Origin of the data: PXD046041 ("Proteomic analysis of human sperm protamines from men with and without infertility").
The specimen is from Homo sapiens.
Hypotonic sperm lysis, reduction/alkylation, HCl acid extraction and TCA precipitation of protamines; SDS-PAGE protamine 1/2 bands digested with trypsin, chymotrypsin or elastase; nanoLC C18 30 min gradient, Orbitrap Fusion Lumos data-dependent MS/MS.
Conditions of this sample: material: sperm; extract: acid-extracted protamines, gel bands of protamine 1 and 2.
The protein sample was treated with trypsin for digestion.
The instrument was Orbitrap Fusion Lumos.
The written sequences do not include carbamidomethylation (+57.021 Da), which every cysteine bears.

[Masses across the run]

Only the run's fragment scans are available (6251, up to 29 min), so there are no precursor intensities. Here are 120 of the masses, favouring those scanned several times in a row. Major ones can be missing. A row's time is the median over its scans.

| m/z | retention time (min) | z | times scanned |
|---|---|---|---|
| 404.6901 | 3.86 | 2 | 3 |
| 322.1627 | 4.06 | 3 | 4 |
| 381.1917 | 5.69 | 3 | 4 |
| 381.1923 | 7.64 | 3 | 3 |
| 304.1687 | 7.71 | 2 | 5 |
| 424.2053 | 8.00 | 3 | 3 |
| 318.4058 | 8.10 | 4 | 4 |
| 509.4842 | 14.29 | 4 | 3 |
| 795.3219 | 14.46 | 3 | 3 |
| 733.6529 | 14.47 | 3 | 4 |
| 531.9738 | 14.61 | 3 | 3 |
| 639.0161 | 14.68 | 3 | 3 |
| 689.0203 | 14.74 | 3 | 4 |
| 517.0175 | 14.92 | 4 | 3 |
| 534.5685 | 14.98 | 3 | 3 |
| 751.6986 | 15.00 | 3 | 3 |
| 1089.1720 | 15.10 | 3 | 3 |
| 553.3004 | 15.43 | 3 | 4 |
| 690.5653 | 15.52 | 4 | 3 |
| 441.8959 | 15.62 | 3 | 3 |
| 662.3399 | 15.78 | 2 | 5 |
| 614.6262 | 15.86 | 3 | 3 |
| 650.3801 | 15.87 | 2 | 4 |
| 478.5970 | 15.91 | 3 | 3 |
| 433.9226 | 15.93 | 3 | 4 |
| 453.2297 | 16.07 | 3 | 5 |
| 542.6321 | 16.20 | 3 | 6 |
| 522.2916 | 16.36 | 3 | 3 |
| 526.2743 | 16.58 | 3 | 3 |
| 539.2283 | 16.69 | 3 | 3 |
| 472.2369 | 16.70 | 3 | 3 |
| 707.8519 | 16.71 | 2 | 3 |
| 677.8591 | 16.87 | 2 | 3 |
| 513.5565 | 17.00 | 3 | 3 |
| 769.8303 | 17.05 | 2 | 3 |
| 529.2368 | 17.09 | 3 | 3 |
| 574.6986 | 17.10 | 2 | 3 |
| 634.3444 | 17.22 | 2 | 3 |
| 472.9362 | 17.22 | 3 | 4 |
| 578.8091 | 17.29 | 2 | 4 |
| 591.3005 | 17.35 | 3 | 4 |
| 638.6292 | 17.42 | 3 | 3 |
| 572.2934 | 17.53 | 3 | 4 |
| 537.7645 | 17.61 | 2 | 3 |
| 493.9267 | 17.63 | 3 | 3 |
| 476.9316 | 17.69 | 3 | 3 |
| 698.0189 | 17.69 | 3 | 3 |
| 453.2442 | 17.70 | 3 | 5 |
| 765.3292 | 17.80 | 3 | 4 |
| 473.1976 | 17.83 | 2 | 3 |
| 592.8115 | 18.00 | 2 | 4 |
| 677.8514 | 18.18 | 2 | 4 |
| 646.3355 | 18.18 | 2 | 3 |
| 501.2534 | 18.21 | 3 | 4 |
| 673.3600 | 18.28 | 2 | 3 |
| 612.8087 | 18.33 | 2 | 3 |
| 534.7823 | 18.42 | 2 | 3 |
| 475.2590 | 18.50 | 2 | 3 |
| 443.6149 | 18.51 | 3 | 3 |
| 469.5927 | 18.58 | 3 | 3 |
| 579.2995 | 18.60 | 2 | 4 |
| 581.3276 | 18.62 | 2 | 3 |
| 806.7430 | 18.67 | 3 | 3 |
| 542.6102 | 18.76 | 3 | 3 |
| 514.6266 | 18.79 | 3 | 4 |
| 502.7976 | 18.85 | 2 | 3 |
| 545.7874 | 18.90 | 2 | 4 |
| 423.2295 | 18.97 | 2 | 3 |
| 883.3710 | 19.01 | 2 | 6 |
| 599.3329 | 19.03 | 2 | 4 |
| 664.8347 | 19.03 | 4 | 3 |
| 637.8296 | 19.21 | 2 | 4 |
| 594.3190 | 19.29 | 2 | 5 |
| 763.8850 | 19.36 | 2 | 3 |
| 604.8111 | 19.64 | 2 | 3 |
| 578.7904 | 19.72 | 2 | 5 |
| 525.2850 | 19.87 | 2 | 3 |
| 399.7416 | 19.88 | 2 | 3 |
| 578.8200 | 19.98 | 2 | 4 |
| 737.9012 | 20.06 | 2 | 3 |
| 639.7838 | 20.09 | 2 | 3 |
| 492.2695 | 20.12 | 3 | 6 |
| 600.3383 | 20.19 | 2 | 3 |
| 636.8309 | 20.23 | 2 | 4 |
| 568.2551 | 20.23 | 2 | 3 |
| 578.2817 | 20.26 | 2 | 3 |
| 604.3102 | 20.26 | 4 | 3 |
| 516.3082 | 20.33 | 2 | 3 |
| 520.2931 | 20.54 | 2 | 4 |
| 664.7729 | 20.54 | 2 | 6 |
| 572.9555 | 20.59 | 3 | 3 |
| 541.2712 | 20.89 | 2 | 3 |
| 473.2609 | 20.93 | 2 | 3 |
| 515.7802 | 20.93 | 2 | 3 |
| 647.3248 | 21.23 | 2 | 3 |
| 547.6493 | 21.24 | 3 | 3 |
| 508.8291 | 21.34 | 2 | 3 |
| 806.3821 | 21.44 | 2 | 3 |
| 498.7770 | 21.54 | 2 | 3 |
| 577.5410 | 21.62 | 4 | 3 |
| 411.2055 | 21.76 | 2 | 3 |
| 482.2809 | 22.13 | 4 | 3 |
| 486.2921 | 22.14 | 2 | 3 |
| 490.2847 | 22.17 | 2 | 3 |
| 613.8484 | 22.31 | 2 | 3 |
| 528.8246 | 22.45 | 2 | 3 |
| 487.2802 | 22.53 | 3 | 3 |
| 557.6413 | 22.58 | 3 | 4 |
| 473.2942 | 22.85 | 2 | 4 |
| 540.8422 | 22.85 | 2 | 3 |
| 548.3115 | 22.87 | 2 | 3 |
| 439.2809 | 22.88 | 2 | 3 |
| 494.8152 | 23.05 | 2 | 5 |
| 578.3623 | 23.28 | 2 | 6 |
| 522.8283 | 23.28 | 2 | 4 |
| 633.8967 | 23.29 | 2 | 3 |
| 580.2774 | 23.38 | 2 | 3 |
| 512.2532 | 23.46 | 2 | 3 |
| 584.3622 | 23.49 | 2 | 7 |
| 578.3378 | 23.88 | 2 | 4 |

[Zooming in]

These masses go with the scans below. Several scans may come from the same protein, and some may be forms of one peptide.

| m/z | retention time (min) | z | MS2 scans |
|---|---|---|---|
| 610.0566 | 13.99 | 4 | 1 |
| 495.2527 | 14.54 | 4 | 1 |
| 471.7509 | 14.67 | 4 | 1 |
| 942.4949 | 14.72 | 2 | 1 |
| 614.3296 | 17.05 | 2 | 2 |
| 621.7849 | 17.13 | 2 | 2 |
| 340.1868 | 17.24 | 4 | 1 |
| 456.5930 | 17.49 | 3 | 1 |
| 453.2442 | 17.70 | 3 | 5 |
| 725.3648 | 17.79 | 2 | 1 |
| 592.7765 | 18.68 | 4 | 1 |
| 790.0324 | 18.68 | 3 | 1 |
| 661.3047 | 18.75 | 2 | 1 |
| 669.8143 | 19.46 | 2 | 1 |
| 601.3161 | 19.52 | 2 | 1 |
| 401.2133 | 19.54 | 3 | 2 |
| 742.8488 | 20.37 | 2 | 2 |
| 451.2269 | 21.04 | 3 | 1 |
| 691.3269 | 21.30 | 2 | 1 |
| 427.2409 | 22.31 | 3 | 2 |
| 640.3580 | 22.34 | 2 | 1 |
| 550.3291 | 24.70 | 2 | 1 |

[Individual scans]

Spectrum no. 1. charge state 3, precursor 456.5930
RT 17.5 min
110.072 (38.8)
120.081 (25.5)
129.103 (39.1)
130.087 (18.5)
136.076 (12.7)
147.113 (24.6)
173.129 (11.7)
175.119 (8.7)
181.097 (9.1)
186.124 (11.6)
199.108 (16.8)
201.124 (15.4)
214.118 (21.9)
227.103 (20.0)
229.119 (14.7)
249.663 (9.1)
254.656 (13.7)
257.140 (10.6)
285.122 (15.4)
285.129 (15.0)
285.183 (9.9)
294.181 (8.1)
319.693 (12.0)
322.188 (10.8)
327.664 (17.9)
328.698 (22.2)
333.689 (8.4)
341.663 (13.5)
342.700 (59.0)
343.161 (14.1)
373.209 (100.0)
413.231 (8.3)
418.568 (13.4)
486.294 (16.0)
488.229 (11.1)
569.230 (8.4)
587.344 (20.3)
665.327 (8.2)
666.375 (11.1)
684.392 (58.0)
Possible sequences:
* HFKLSAPTIPEK (prob. 99%)
Fragment ions: 147.11 -> y1, 373.21 -> y3, 486.29 -> y4, 587.34 -> y5, 413.23 -> b3, 684.39 -> b6, 342.70 -> b6^2+, 129.10 -> y1-H2O, 130.09 -> y1-NH3, 254.66 -> b4-H2O^2+, 666.38 -> b6-H2O, 333.69 -> b6-H2O^2+, 257.14 -> a2, 173.13 -> LS-CO internal, 181.10 -> PT-H2O internal, 199.11 -> PT internal, 201.12 -> LS internal, 227.10 -> PE internal, 110.07 -> imm H, 120.08 -> imm F

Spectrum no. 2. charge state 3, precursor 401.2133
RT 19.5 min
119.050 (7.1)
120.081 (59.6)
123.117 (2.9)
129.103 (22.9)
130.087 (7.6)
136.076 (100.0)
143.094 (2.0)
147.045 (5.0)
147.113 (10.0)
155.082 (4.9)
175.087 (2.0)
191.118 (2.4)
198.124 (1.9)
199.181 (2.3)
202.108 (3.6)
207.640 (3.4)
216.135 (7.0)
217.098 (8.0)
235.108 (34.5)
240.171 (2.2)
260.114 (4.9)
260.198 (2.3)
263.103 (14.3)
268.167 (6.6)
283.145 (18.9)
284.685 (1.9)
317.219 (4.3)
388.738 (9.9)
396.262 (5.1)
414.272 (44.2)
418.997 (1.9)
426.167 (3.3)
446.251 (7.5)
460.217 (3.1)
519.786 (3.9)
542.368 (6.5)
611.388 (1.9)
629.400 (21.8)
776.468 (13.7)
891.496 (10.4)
Possible sequences:
* YFDFSKPGIK (prob. 99%)
Fragment ions: 147.11 -> y1, 260.20 -> y2, 317.22 -> y3, 414.27 -> y4, 207.64 -> y4^2+, 542.37 -> y5, 629.40 -> y6, 776.47 -> y7, 388.74 -> y7^2+, 891.50 -> y8, 446.25 -> y8^2+, 519.79 -> y9^2+, 426.17 -> b3, 129.10 -> y1-H2O, 130.09 -> y1-NH3, 396.26 -> y4-H2O, 611.39 -> y6-H2O, 283.15 -> a2, 155.08 -> PG internal, 198.12 -> SK-H2O internal, 216.14 -> SK internal, 217.10 -> FS-H2O internal, 235.11 -> FS internal, 263.10 -> FD internal, 268.17 -> PGI internal, 120.08 -> imm F, 136.08 -> imm Y

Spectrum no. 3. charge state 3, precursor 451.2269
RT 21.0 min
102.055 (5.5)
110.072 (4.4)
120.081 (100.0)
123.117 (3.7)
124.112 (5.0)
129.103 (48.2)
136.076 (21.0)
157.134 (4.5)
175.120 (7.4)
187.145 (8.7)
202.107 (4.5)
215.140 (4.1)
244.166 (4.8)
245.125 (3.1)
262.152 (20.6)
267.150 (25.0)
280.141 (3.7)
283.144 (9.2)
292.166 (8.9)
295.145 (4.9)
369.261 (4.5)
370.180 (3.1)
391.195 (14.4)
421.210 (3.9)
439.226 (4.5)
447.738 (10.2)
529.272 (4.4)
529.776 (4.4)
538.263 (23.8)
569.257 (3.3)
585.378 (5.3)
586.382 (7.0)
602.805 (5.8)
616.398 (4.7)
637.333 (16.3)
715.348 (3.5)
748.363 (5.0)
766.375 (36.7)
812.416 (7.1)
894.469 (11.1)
Possible sequences:
* FFYKEVFESR (prob. 99%)
Fragment ions: 175.12 -> y1, 262.15 -> y2, 391.20 -> y3, 538.26 -> y4, 637.33 -> y5, 766.38 -> y6, 894.47 -> y7, 447.74 -> y7^2+, 529.27 -> y8^2+, 602.81 -> y9^2+, 295.15 -> b2, 715.35 -> b5, 245.13 -> y2-NH3, 748.36 -> y6-H2O, 439.23 -> y7-NH3^2+, 267.15 -> a2, 292.17 -> YK internal, 421.21 -> YKE internal, 102.06 -> imm E, 120.08 -> imm F, 136.08 -> imm Y, 529.78 -> y8^2+ 13C

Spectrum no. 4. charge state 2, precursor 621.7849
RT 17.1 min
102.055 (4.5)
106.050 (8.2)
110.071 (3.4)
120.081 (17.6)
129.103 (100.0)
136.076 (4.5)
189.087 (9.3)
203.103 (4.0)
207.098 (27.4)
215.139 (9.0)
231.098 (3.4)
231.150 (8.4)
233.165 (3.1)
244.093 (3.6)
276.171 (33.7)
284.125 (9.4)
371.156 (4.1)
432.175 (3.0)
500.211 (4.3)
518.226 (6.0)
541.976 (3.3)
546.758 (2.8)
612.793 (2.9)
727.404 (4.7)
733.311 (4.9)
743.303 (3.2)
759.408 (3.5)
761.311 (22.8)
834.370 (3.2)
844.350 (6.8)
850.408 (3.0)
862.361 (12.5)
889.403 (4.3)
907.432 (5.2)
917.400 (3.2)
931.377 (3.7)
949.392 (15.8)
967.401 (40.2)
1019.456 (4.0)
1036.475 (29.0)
Possible sequences:
* FKPGESFGGETS (prob. 85%)
Fragment ions: 106.05 -> y1, 207.10 -> y2, 967.40 -> y10, 276.17 -> b2, 850.41 -> b8, 907.43 -> b9, 1036.48 -> b10, 189.09 -> y2-H2O, 432.18 -> y5-H2O, 949.39 -> y10-H2O, 1019.46 -> b10-NH3, 203.10 -> ET-CO internal, 231.10 -> ET internal, 244.09 -> GGE internal, 284.13 -> PGE internal, 371.16 -> PGES internal, 518.23 -> PGESF internal, 102.06 -> imm E, 120.08 -> imm F

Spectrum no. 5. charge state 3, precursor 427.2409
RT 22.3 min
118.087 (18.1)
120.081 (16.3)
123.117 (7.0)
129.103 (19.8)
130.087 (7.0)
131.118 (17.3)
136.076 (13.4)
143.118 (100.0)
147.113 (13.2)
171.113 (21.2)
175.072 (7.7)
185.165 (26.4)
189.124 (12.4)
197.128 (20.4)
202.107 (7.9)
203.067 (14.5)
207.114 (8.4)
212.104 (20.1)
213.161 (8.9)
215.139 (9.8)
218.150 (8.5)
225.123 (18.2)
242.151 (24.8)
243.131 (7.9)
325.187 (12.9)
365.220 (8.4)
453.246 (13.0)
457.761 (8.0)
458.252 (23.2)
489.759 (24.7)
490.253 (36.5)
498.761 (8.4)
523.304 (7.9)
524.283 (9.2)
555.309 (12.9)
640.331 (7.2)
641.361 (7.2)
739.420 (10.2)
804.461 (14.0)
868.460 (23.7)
Possible sequences:
* GLLQEVM[Oxidation]KFAK (prob. 99%)
Fragment ions: 147.11 -> y1, 218.15 -> y2, 365.22 -> y3, 739.42 -> y6, 868.46 -> y7, 498.76 -> y8^2+, 555.31 -> y9^2+, 171.11 -> b2, 458.25 -> b8^2+, 129.10 -> y1-H2O, 130.09 -> y1-NH3, 804.46 -> y7-CH4SO, 489.76 -> y8-H2O^2+, 490.25 -> y8-NH3^2+, 523.30 -> y9-CH4SO^2+, 143.12 -> a2, 242.15 -> LQ internal, 120.08 -> imm F

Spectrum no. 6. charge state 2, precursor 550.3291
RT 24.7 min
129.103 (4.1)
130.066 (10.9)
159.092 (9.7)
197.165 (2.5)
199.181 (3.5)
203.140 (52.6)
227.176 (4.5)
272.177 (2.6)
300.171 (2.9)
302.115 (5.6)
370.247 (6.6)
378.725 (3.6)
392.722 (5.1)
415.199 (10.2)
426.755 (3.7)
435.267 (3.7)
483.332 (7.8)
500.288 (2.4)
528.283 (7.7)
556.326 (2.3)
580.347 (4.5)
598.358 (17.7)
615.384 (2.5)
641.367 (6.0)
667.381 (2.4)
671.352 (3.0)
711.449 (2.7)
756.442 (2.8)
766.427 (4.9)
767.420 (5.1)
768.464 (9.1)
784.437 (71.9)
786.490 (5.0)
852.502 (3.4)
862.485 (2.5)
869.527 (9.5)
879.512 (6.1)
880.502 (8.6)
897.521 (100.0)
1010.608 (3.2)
Possible sequences:
* KQLLDWLLA (prob. 99%)
Fragment ions: 203.14 -> y2, 370.25 -> b3, 483.33 -> b4, 598.36 -> b5, 784.44 -> b6, 392.72 -> b6^2+, 897.52 -> b7, 1010.61 -> b8, 580.35 -> b5-H2O, 766.43 -> b6-H2O, 879.51 -> b7-H2O, 880.50 -> b7-NH3, 756.44 -> a6, 869.53 -> a7, 199.18 -> LL-CO internal, 227.18 -> LL internal, 272.18 -> WL-CO internal, 300.17 -> WL internal, 302.12 -> DW internal, 415.20 -> LDW internal, 528.28 -> LLDW internal, 159.09 -> imm W

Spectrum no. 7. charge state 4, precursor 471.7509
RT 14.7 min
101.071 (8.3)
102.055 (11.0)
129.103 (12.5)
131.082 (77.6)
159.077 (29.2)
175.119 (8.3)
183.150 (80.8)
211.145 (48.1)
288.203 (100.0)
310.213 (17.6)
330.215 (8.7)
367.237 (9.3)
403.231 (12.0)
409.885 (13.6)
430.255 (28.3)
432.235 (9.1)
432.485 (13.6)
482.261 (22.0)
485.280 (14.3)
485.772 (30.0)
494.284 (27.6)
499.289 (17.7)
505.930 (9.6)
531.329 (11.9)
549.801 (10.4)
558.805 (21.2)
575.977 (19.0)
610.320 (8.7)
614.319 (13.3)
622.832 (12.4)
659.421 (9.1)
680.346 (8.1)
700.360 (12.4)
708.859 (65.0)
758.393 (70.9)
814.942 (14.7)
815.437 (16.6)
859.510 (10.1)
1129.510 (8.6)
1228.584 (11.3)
Possible sequences:
* SAPIVGDQEQAEKKDLR (prob. 99%)
Fragment ions: 175.12 -> y1, 288.20 -> y2, 403.23 -> y3, 531.33 -> y4, 659.42 -> y5, 330.22 -> y5^2+, 430.26 -> y7^2+, 494.28 -> y8^2+, 558.81 -> y9^2+, 622.83 -> y10^2+, 680.35 -> y11^2+, 708.86 -> y12^2+, 758.39 -> y13^2+, 505.93 -> y13^3+, 814.94 -> y14^2+, 575.98 -> y15^3+, 432.24 -> y15^4+, 159.08 -> b2, 485.28 -> y8-H2O^2+, 485.77 -> y8-NH3^2+, 549.80 -> y9-H2O^2+, 614.32 -> y10-NH3^2+, 131.08 -> a2, 183.15 -> PI-CO internal, 211.15 -> PI internal, 310.21 -> PIV internal, 367.24 -> PIVG internal, 482.26 -> PIVGD internal, 610.32 -> PIVGDQ internal, 101.07 -> imm Q, 102.06 -> imm E, 432.49 -> y15^4+ 13C, 815.44 -> y14^2+ 13C

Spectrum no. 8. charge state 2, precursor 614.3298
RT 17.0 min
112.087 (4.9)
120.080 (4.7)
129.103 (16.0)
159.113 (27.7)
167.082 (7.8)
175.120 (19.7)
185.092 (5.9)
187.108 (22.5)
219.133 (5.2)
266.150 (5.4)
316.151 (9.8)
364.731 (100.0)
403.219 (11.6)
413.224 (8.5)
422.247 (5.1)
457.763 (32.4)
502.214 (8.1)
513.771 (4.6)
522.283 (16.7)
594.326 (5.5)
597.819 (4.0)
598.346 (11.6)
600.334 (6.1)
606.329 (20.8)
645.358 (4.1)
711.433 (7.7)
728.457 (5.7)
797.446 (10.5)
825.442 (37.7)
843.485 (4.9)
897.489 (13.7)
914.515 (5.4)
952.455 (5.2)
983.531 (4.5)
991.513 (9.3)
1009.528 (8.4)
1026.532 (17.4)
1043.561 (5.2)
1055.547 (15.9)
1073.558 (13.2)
Possible sequences:
* VLRAPCGAPSVT (prob. 50%)
Fragment ions: 219.13 -> y2, 403.22 -> y4, 825.44 -> b8, 413.22 -> b8^2+, 1009.53 -> b10, 991.51 -> b10-H2O, 797.45 -> a8, 112.09 -> imm R-NH3

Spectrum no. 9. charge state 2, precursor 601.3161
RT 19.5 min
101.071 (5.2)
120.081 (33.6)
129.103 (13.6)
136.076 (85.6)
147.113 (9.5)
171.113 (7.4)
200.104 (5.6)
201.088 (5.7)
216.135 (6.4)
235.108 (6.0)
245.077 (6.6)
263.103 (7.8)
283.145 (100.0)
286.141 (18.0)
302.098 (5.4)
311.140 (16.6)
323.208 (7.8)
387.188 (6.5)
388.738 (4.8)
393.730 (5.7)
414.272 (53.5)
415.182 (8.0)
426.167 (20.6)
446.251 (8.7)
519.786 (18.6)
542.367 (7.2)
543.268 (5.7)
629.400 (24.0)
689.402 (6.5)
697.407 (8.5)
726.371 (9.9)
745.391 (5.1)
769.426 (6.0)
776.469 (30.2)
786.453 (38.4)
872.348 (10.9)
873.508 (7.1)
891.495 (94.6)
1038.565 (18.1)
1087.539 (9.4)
Same neutral mass as scan 2, in a different charge state and at about the same time. Recurring here: that scan's y4, y5, y6, y7, y7^2+, y8, y8^2+ and y9^2+.
Possible sequences:
* YFDFSKPGIK (prob. 99%)
Fragment ions: 147.11 -> y1, 414.27 -> y4, 542.37 -> y5, 629.40 -> y6, 776.47 -> y7, 388.74 -> y7^2+, 891.50 -> y8, 446.25 -> y8^2+, 1038.57 -> y9, 519.79 -> y9^2+, 311.14 -> b2, 426.17 -> b3, 129.10 -> y1-H2O, 283.15 -> a2, 171.11 -> GI internal, 216.14 -> SK internal, 235.11 -> FS internal, 263.10 -> FD internal, 120.08 -> imm F, 136.08 -> imm Y

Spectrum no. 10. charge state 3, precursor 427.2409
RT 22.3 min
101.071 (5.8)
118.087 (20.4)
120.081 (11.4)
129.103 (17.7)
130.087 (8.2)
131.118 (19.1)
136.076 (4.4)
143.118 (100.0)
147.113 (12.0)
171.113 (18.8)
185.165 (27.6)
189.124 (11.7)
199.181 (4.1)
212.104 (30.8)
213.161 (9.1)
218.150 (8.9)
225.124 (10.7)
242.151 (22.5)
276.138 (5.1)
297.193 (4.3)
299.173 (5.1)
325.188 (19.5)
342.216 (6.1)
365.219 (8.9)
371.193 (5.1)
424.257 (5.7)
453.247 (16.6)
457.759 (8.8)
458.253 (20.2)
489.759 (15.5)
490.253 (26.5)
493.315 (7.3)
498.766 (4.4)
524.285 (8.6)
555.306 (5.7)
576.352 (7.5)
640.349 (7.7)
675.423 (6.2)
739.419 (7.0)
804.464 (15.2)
Same precursor as scan 5 and at about the same time. Shared peaks include scan 5's b2, b8^2+, y1, y2, y3, y6, y8^2+ and y9^2+.
Possible sequences:
* GLLQEVM[Oxidation]KFAK (prob. 99%)
Fragment ions: 147.11 -> y1, 218.15 -> y2, 365.22 -> y3, 493.32 -> y4, 640.35 -> y5, 739.42 -> y6, 498.77 -> y8^2+, 555.31 -> y9^2+, 171.11 -> b2, 458.25 -> b8^2+, 129.10 -> y1-H2O, 130.09 -> y1-NH3, 576.35 -> y5-CH4SO, 675.42 -> y6-CH4SO, 804.46 -> y7-CH4SO, 489.76 -> y8-H2O^2+, 490.25 -> y8-NH3^2+, 143.12 -> a2, 242.15 -> LQ internal, 276.14 -> M[Oxidation]K internal, 371.19 -> LQE internal, 101.07 -> imm Q, 120.08 -> imm F

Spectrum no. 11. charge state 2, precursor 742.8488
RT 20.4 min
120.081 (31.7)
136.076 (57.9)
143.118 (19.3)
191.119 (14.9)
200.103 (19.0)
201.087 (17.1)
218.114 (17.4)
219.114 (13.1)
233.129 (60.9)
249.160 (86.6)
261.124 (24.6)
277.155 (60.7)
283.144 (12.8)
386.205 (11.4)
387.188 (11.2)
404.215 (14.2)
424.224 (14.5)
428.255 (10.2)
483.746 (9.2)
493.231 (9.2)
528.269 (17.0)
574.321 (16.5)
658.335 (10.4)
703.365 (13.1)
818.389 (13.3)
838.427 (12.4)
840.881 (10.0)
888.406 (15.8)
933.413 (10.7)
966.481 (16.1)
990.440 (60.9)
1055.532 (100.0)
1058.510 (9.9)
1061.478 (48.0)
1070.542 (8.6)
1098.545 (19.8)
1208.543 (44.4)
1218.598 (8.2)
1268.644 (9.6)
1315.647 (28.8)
Possible sequences:
* LYFAGDDEGIQEK (prob. 99%)
Fragment ions: 404.22 -> y3, 574.32 -> y5, 703.37 -> y6, 818.39 -> y7, 933.41 -> y8, 990.44 -> y9, 1061.48 -> y10, 1208.54 -> y11, 277.16 -> b2, 424.22 -> b3, 386.21 -> y3-H2O, 387.19 -> y3-NH3, 249.16 -> a2, 191.12 -> FA-CO internal, 219.11 -> FA internal, 120.08 -> imm F, 136.08 -> imm Y

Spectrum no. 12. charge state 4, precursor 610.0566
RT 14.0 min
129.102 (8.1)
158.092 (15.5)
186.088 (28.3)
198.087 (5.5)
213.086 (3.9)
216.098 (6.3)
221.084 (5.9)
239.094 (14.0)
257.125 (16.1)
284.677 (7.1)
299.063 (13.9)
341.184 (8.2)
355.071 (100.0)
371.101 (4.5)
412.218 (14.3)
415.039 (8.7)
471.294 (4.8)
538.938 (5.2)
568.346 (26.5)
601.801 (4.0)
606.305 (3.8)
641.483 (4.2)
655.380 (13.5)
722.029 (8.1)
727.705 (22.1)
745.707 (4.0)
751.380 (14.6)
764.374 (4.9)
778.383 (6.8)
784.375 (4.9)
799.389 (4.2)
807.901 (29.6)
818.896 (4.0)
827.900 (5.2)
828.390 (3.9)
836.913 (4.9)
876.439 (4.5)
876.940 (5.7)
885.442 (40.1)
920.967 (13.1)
Possible sequences:
* NAAPDKAPGSGDRVSGSSQSPPNLK (prob. 90%)
Fragment ions: 471.29 -> y4, 568.35 -> y5, 284.68 -> y5^2+, 655.38 -> y6, 836.91 -> y17^2+, 885.44 -> y18^2+, 920.97 -> y19^2+, 727.71 -> y22^3+, 751.38 -> y23^3+, 186.09 -> b2, 257.13 -> b3, 784.38 -> b17^2+, 827.90 -> b18^2+, 764.37 -> b24^3+, 129.10 -> y1-H2O, 876.44 -> y18-H2O^2+, 876.94 -> y18-NH3^2+, 818.90 -> b18-H2O^2+, 158.09 -> a2, 198.09 -> SQ-H2O internal, 213.09 -> PD internal, 216.10 -> SQ internal, 341.18 -> PDK internal, 412.22 -> APDK internal

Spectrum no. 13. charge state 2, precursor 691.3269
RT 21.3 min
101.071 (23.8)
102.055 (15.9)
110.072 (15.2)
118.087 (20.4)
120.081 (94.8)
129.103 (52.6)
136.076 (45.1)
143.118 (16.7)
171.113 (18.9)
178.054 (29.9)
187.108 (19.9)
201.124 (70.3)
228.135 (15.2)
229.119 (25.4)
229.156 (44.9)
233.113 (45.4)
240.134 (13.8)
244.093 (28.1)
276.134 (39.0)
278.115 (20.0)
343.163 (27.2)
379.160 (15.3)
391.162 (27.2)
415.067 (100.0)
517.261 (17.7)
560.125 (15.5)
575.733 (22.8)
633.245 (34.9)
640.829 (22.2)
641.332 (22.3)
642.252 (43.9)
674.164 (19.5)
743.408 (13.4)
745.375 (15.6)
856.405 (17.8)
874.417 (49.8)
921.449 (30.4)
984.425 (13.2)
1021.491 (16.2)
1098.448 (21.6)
Possible sequences:
* DLEKSTAEFQDV (prob. 99%)
Fragment ions: 118.09 -> y1, 233.11 -> y2, 229.12 -> b2, 745.38 -> b7, 874.42 -> b8, 1021.49 -> b9, 343.16 -> y3-H2O, 856.41 -> b8-H2O, 201.12 -> a2, 391.16 -> FQD internal, 101.07 -> imm Q, 102.06 -> imm E, 120.08 -> imm F

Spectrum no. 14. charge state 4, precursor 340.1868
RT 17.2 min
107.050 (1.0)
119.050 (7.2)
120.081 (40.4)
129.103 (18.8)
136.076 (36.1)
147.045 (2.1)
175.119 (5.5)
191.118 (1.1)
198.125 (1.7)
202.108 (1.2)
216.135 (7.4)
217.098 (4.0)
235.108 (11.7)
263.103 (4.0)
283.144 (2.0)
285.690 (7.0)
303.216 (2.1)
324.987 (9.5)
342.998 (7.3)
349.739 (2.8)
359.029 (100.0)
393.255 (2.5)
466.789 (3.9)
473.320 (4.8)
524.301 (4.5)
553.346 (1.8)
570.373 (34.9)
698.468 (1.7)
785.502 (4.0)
Relative to scan 2, this peptide measures about 156.10 Da heavier. Shifted by that mass, divided by the ion's charge: that scan's y1 to 303.22 (y2 here), y3 to 473.32 (y4 here), y4 to 570.37 (y5 here), y4^2+ to 285.69 (y5^2+ here), y5 to 698.47 (y6 here).
Possible sequences:
* YFDFSKPGIKR (prob. 99%)
Fragment ions: 175.12 -> y1, 303.22 -> y2, 473.32 -> y4, 570.37 -> y5, 285.69 -> y5^2+, 698.47 -> y6, 349.74 -> y6^2+, 785.50 -> y7, 393.26 -> y7^2+, 466.79 -> y8^2+, 524.30 -> y9^2+, 553.35 -> y5-NH3, 283.14 -> a2, 198.13 -> SK-H2O internal, 216.14 -> SK internal, 217.10 -> FS-H2O internal, 235.11 -> FS internal, 263.10 -> FD internal, 120.08 -> imm F, 136.08 -> imm Y

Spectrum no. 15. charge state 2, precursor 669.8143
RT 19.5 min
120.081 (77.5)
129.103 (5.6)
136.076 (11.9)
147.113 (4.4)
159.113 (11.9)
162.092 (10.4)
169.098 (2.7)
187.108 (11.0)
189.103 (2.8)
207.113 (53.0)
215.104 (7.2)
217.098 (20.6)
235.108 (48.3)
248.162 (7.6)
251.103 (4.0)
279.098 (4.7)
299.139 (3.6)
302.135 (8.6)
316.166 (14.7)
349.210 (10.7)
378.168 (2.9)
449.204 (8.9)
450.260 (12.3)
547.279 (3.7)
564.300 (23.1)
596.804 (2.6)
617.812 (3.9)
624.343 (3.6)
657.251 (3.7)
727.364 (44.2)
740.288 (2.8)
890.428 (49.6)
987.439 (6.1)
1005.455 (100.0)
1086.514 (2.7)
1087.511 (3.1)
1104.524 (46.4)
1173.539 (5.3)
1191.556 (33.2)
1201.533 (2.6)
Possible sequences:
* FSVDYYNTTTK (prob. 99%)
Fragment ions: 147.11 -> y1, 248.16 -> y2, 349.21 -> y3, 450.26 -> y4, 564.30 -> y5, 727.36 -> y6, 890.43 -> y7, 1005.46 -> y8, 1104.52 -> y9, 1191.56 -> y10, 235.11 -> b2, 449.20 -> b4, 129.10 -> y1-H2O, 547.28 -> y5-NH3, 987.44 -> y8-H2O, 1086.51 -> y9-H2O, 1173.54 -> y10-H2O, 217.10 -> b2-H2O, 316.17 -> b3-H2O, 207.11 -> a2, 159.11 -> SV-CO internal, 169.10 -> SV-H2O internal, 187.11 -> SV internal, 215.10 -> VD internal, 251.10 -> DY-CO internal, 279.10 -> DY internal, 302.14 -> SVD internal, 378.17 -> VDY internal, 120.08 -> imm F, 136.08 -> imm Y, 1087.51 -> y9-H2O 13C

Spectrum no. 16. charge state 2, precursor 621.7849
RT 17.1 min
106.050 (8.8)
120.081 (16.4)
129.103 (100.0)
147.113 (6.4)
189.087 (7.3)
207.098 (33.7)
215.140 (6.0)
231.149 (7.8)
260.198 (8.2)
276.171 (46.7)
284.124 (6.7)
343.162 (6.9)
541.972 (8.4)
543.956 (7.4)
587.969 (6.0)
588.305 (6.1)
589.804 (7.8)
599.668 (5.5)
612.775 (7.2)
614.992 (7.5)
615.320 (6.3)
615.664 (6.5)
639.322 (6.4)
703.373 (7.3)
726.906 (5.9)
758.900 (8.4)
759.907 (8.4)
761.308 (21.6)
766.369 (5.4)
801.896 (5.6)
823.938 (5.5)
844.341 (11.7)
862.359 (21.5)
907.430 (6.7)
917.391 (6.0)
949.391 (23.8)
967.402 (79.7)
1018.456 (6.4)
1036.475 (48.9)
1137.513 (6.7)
The same precursor as scan 4 and at about the same time. Recurring here: that scan's b2, b9, b10, y1, y2 and y10.
Possible sequences:
* FKPGESFGGETS (prob. 75%)
Fragment ions: 106.05 -> y1, 207.10 -> y2, 967.40 -> y10, 276.17 -> b2, 907.43 -> b9, 1036.48 -> b10, 1137.51 -> b11, 189.09 -> y2-H2O, 949.39 -> y10-H2O, 1018.46 -> b10-H2O, 612.78 -> parent-H2O^2+, 284.12 -> PGE internal, 120.08 -> imm F

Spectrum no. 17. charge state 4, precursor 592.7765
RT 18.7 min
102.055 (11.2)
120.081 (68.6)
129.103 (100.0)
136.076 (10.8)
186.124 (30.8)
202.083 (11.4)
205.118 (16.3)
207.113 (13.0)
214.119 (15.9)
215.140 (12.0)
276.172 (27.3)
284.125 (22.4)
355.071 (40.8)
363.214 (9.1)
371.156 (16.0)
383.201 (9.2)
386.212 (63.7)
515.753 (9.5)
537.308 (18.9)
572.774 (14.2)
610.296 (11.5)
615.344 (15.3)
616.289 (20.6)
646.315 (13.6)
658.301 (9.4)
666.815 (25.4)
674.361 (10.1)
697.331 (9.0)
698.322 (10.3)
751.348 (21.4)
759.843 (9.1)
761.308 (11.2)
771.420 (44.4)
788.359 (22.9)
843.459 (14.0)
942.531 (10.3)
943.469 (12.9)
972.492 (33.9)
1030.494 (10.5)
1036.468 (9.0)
Possible sequences:
* FKPGESFGGETSNSGDPHKGFSV (prob. 99%)
Fragment ions: 205.12 -> y2, 537.31 -> y5, 674.36 -> y6, 771.42 -> y7, 386.21 -> y7^2+, 943.47 -> y9, 1030.49 -> y10, 515.75 -> y10^2+, 572.77 -> y11^2+, 616.29 -> y12^2+, 666.82 -> y13^2+, 759.84 -> y15^2+, 788.36 -> y16^2+, 698.32 -> y21^3+, 276.17 -> b2, 646.32 -> b6, 1036.47 -> b10, 658.30 -> y13-NH3^2+, 207.11 -> b4-NH3^2+, 186.12 -> KG internal, 202.08 -> SN internal, 284.13 -> PGE internal, 363.21 -> PHK internal, 371.16 -> PGES internal, 102.06 -> imm E, 120.08 -> imm F

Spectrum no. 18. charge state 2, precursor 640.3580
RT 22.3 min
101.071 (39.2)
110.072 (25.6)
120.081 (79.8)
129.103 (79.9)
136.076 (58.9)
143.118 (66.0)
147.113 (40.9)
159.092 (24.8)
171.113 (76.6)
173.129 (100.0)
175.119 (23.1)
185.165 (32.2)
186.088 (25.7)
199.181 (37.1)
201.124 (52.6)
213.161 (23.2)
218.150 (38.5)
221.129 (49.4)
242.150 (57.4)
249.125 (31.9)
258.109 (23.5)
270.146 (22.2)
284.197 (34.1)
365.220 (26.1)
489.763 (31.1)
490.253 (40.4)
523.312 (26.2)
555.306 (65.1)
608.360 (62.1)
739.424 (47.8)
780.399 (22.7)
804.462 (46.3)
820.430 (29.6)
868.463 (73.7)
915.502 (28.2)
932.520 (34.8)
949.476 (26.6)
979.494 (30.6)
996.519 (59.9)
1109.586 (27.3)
The same neutral mass as scan 5, at another charge and at about the same time. Recurring here: scan 5's b2, y1, y2, y3, y6, y7 and y9^2+.
Possible sequences:
* GLLQEVM[Oxidation]KFAK (prob. 99%)
Fragment ions: 147.11 -> y1, 218.15 -> y2, 365.22 -> y3, 739.42 -> y6, 868.46 -> y7, 996.52 -> y8, 555.31 -> y9^2+, 171.11 -> b2, 284.20 -> b3, 915.50 -> b8, 129.10 -> y1-H2O, 201.12 -> y2-NH3, 804.46 -> y7-CH4SO, 932.52 -> y8-CH4SO, 979.49 -> y8-NH3, 489.76 -> y8-H2O^2+, 490.25 -> y8-NH3^2+, 143.12 -> a2, 608.36 -> parent-CH4SO^2+, 242.15 -> LQ internal, 258.11 -> QE internal, 101.07 -> imm Q, 120.08 -> imm F

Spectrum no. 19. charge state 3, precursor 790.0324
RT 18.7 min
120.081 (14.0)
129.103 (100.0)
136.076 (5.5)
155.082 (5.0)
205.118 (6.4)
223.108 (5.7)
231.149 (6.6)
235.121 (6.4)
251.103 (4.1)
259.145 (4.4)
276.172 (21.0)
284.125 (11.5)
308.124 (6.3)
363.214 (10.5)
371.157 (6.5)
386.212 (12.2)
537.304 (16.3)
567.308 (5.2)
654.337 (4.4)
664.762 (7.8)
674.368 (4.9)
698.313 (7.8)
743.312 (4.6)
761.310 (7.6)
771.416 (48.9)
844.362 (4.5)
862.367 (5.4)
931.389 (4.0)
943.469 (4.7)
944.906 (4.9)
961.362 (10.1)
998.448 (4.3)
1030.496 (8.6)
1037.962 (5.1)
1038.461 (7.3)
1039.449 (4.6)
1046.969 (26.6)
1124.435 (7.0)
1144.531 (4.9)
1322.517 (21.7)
Same neutral mass as scan 17, at another charge and at about the same time. Shared peaks include that scan's y2, y5, y6, y7, y7^2+, y9, y10 and y21^3+.
Possible sequences:
* FKPGESFGGETSNSGDPHKGFSV (prob. 90%)
Fragment ions: 205.12 -> y2, 537.30 -> y5, 674.37 -> y6, 771.42 -> y7, 386.21 -> y7^2+, 943.47 -> y9, 1030.50 -> y10, 1144.53 -> y11, 998.45 -> y20^2+, 1046.97 -> y21^2+, 698.31 -> y21^3+, 276.17 -> b2, 1037.96 -> y21-H2O^2+, 1038.46 -> y21-NH3^2+, 259.15 -> b2-NH3, 155.08 -> PG internal, 235.12 -> PH internal, 284.13 -> PGE internal, 363.21 -> PHK internal, 371.16 -> PGES internal, 567.31 -> PHKGF internal, 654.34 -> PHKGFS internal, 120.08 -> imm F

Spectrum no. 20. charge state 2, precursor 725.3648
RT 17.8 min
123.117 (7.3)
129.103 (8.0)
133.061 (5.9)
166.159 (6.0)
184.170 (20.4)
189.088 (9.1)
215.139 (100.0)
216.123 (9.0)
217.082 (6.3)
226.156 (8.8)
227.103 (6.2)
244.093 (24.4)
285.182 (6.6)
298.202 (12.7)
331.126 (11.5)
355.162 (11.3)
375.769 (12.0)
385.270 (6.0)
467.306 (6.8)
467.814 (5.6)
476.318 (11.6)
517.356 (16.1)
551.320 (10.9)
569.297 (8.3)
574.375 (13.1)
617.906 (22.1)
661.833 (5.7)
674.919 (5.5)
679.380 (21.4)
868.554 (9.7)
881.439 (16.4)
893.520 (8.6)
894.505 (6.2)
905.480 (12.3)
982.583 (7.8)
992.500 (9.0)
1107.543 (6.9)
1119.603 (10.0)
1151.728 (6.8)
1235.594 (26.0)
Possible sequences:
* DQSPEPKVPEQPV (prob. 99%)
Fragment ions: 215.14 -> y2, 569.30 -> y5, 893.52 -> y8, 1119.60 -> y10, 244.09 -> b2, 331.13 -> b3, 881.44 -> b8, 1107.54 -> b10, 1235.59 -> b11, 226.16 -> PK internal, 227.10 -> PE internal, 355.16 -> PEQ internal, 551.32 -> PEPKV internal, 679.38 -> PKVPEQ internal

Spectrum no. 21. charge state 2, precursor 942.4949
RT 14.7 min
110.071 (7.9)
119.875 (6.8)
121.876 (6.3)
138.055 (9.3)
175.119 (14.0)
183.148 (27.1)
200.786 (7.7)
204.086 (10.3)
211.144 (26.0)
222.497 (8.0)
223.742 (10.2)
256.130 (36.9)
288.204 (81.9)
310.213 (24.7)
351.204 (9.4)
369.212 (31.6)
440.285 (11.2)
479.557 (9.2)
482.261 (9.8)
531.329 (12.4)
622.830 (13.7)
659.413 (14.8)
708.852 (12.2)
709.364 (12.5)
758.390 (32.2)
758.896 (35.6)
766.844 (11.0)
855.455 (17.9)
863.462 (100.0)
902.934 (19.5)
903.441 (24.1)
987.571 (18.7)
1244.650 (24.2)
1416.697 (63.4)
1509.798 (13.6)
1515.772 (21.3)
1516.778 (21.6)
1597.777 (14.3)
Same neutral mass as scan 7, in a different charge state and at about the same time. Recurring here: that scan's y1, y2, y4, y5, y10^2+, y12^2+ and y13^2+.
Possible sequences:
* SAPIVGDQEQAEKKDLR (prob. 99%)
Fragment ions: 175.12 -> y1, 288.20 -> y2, 531.33 -> y4, 659.41 -> y5, 987.57 -> y8, 1244.65 -> y10, 622.83 -> y10^2+, 1416.70 -> y12, 708.85 -> y12^2+, 1515.77 -> y13, 758.39 -> y13^2+, 863.46 -> y15^2+, 256.13 -> b3, 369.21 -> b4, 855.46 -> b16^2+, 351.20 -> b4-H2O, 183.15 -> PI-CO internal, 211.14 -> PI internal, 310.21 -> PIV internal, 482.26 -> PIVGD internal, 758.90 -> y13^2+ 13C, 1516.78 -> y13 13C

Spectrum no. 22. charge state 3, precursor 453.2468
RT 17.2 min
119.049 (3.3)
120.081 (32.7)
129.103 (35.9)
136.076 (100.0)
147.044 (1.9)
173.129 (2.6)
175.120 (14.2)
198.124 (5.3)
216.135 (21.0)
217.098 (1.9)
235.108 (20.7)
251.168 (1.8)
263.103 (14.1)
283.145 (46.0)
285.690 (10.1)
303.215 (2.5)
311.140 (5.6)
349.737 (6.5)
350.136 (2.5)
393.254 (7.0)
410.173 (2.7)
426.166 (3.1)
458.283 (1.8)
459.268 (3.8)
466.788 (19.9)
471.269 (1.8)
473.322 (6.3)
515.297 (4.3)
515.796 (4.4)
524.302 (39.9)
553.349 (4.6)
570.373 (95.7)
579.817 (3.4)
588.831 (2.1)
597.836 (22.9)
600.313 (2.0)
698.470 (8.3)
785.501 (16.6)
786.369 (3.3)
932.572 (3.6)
Same neutral mass as scan 14, at another charge and at about the same time. The peaks in common include scan 14's y5, y5^2+, y6, y6^2+, y7, y7^2+, y8^2+ and y9^2+.
Possible sequences:
* YFDFSKPGIKR (prob. 99%)
Fragment ions: 175.12 -> y1, 303.22 -> y2, 473.32 -> y4, 570.37 -> y5, 285.69 -> y5^2+, 698.47 -> y6, 349.74 -> y6^2+, 785.50 -> y7, 393.25 -> y7^2+, 932.57 -> y8, 466.79 -> y8^2+, 524.30 -> y9^2+, 597.84 -> y10^2+, 311.14 -> b2, 426.17 -> b3, 553.35 -> y5-NH3, 515.30 -> y9-H2O^2+, 588.83 -> y10-H2O^2+, 283.15 -> a2, 198.12 -> SK-H2O internal, 216.14 -> SK internal, 217.10 -> FS-H2O internal, 235.11 -> FS internal, 263.10 -> FD internal, 350.14 -> DFS internal, 410.17 -> FDF internal, 120.08 -> imm F, 136.08 -> imm Y, 515.80 -> y9-H2O^2+ 13C

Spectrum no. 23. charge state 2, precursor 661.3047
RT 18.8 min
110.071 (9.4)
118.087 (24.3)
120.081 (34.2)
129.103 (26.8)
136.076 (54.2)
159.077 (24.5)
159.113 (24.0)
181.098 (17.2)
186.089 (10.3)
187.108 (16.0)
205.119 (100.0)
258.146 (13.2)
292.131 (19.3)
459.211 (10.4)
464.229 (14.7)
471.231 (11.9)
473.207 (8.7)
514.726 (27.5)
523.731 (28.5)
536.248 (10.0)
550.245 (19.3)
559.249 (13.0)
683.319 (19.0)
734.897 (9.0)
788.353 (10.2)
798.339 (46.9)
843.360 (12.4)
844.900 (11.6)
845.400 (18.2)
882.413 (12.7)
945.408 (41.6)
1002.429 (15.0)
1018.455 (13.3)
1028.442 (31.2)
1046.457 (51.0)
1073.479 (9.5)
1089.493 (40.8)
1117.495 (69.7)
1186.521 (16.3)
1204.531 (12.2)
Possible sequences:
* GQERPDDFTASV (prob. 99%)
Fragment ions: 118.09 -> y1, 205.12 -> y2, 186.09 -> b2, 471.23 -> b4, 683.32 -> b6, 798.34 -> b7, 945.41 -> b8, 473.21 -> b8^2+, 1046.46 -> b9, 523.73 -> b9^2+, 1117.50 -> b10, 559.25 -> b10^2+, 1204.53 -> b11, 187.11 -> y2-H2O, 258.15 -> y3-H2O, 1028.44 -> b9-H2O, 514.73 -> b9-H2O^2+, 550.25 -> b10-H2O^2+, 1186.52 -> b11-H2O, 1018.46 -> a9, 1089.49 -> a10, 159.08 -> AS internal, 120.08 -> imm F

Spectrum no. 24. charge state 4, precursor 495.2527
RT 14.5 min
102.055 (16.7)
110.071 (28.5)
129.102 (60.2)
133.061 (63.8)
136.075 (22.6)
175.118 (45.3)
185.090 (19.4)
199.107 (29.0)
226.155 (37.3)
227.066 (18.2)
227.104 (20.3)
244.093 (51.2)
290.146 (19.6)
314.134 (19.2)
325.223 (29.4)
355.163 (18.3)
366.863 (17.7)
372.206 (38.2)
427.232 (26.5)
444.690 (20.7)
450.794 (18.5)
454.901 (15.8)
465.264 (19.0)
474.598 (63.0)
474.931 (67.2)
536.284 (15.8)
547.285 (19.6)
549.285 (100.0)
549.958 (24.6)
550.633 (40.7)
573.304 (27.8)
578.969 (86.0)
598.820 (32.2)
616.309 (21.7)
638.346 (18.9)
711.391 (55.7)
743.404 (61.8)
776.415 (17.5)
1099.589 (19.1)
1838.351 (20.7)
Possible sequences:
* DQSPEPKVPEQPVKEDR (prob. 99%)
Fragment ions: 175.12 -> y1, 290.15 -> y2, 547.29 -> y4, 743.40 -> y6, 372.21 -> y6^2+, 549.29 -> y9^2+, 598.82 -> y10^2+, 711.39 -> y12^2+, 474.60 -> y12^3+, 549.96 -> y14^3+, 578.97 -> y15^3+, 244.09 -> b2, 427.23 -> y7-H2O^2+, 227.07 -> b2-NH3, 185.09 -> SP internal, 199.11 -> PE-CO internal, 226.16 -> PK internal, 227.10 -> PE internal, 314.13 -> SPE internal, 325.22 -> PKV internal, 355.16 -> PEQ internal, 102.06 -> imm E, 474.93 -> y12^3+ 13C

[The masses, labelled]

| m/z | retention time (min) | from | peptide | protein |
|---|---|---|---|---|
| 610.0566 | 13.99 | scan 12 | NAAPDKAPGSGDRVSGSSQSPPNLK | AKAP3 |
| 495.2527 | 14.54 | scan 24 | DQSPEPKVPEQPVKEDR | AKAP3 |
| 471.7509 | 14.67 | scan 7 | SAPIVGDQEQAEKKDLR | AKAP3 |
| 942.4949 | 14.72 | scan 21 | SAPIVGDQEQAEKKDLR | AKAP3 |
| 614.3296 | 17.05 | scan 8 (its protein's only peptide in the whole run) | VLRAPCGAPSVT (uncertain) | ODF2, if the peptide is right (rests on one peptide) |
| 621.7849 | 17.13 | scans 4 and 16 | FKPGESFGGETS | AKAP3 |
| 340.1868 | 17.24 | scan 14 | YFDFSKPGIKR | SPATA32 |
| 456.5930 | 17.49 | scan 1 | HFKLSAPTIPEK | SPATA32 |
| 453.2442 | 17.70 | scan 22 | YFDFSKPGIKR | SPATA32 |
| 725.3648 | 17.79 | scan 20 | DQSPEPKVPEQPV | AKAP3 |
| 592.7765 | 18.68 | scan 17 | FKPGESFGGETSNSGDPHKGFSV | AKAP3 |
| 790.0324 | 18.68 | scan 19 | FKPGESFGGETSNSGDPHKGFSV | AKAP3 |
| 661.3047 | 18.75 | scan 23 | GQERPDDFTASV | AKAP3 |
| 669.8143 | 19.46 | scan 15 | FSVDYYNTTTK | AKAP3 |
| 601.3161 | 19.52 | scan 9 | YFDFSKPGIK | SPATA32 |
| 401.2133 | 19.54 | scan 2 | YFDFSKPGIK | SPATA32 |
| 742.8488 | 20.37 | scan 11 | LYFAGDDEGIQEK | AKAP3 |
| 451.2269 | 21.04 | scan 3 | FFYKEVFESR | AKAP3 |
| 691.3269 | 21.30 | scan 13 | DLEKSTAEFQDV | AKAP3 |
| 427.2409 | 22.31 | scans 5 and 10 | GLLQEVM[Oxidation]KFAK | AKAP4 |
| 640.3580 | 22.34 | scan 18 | GLLQEVM[Oxidation]KFAK | AKAP4 |
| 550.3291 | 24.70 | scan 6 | KQLLDWLLA | AKAP4 |

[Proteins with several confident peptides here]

- Scans 1, 2, 9, 14 and 22: 3 peptides of Spermatogenesis-associated protein 32 (SPATA32, Q96LK8). These scans cover residues 321-331 and 373-384 of its 384 residues.
- Scans 3, 4, 7, 11, 12, 13, 15, 17, 19, 20, 21, 23 and 24: 11 peptides of A-kinase anchor protein 3 (AKAP3, O75969). These scans cover residues 48-59, 61-91, 189-213, 240-249, 270-281, 575-591, 610-626 and 790-802 of its 853 residues. Scan 16 may belong here too.
- Scans 5, 6, 10 and 18: 2 peptides of A-kinase anchor protein 4 (AKAP4, Q5JQC9). These scans cover residues 820-830 and 844-852 of its 854 residues.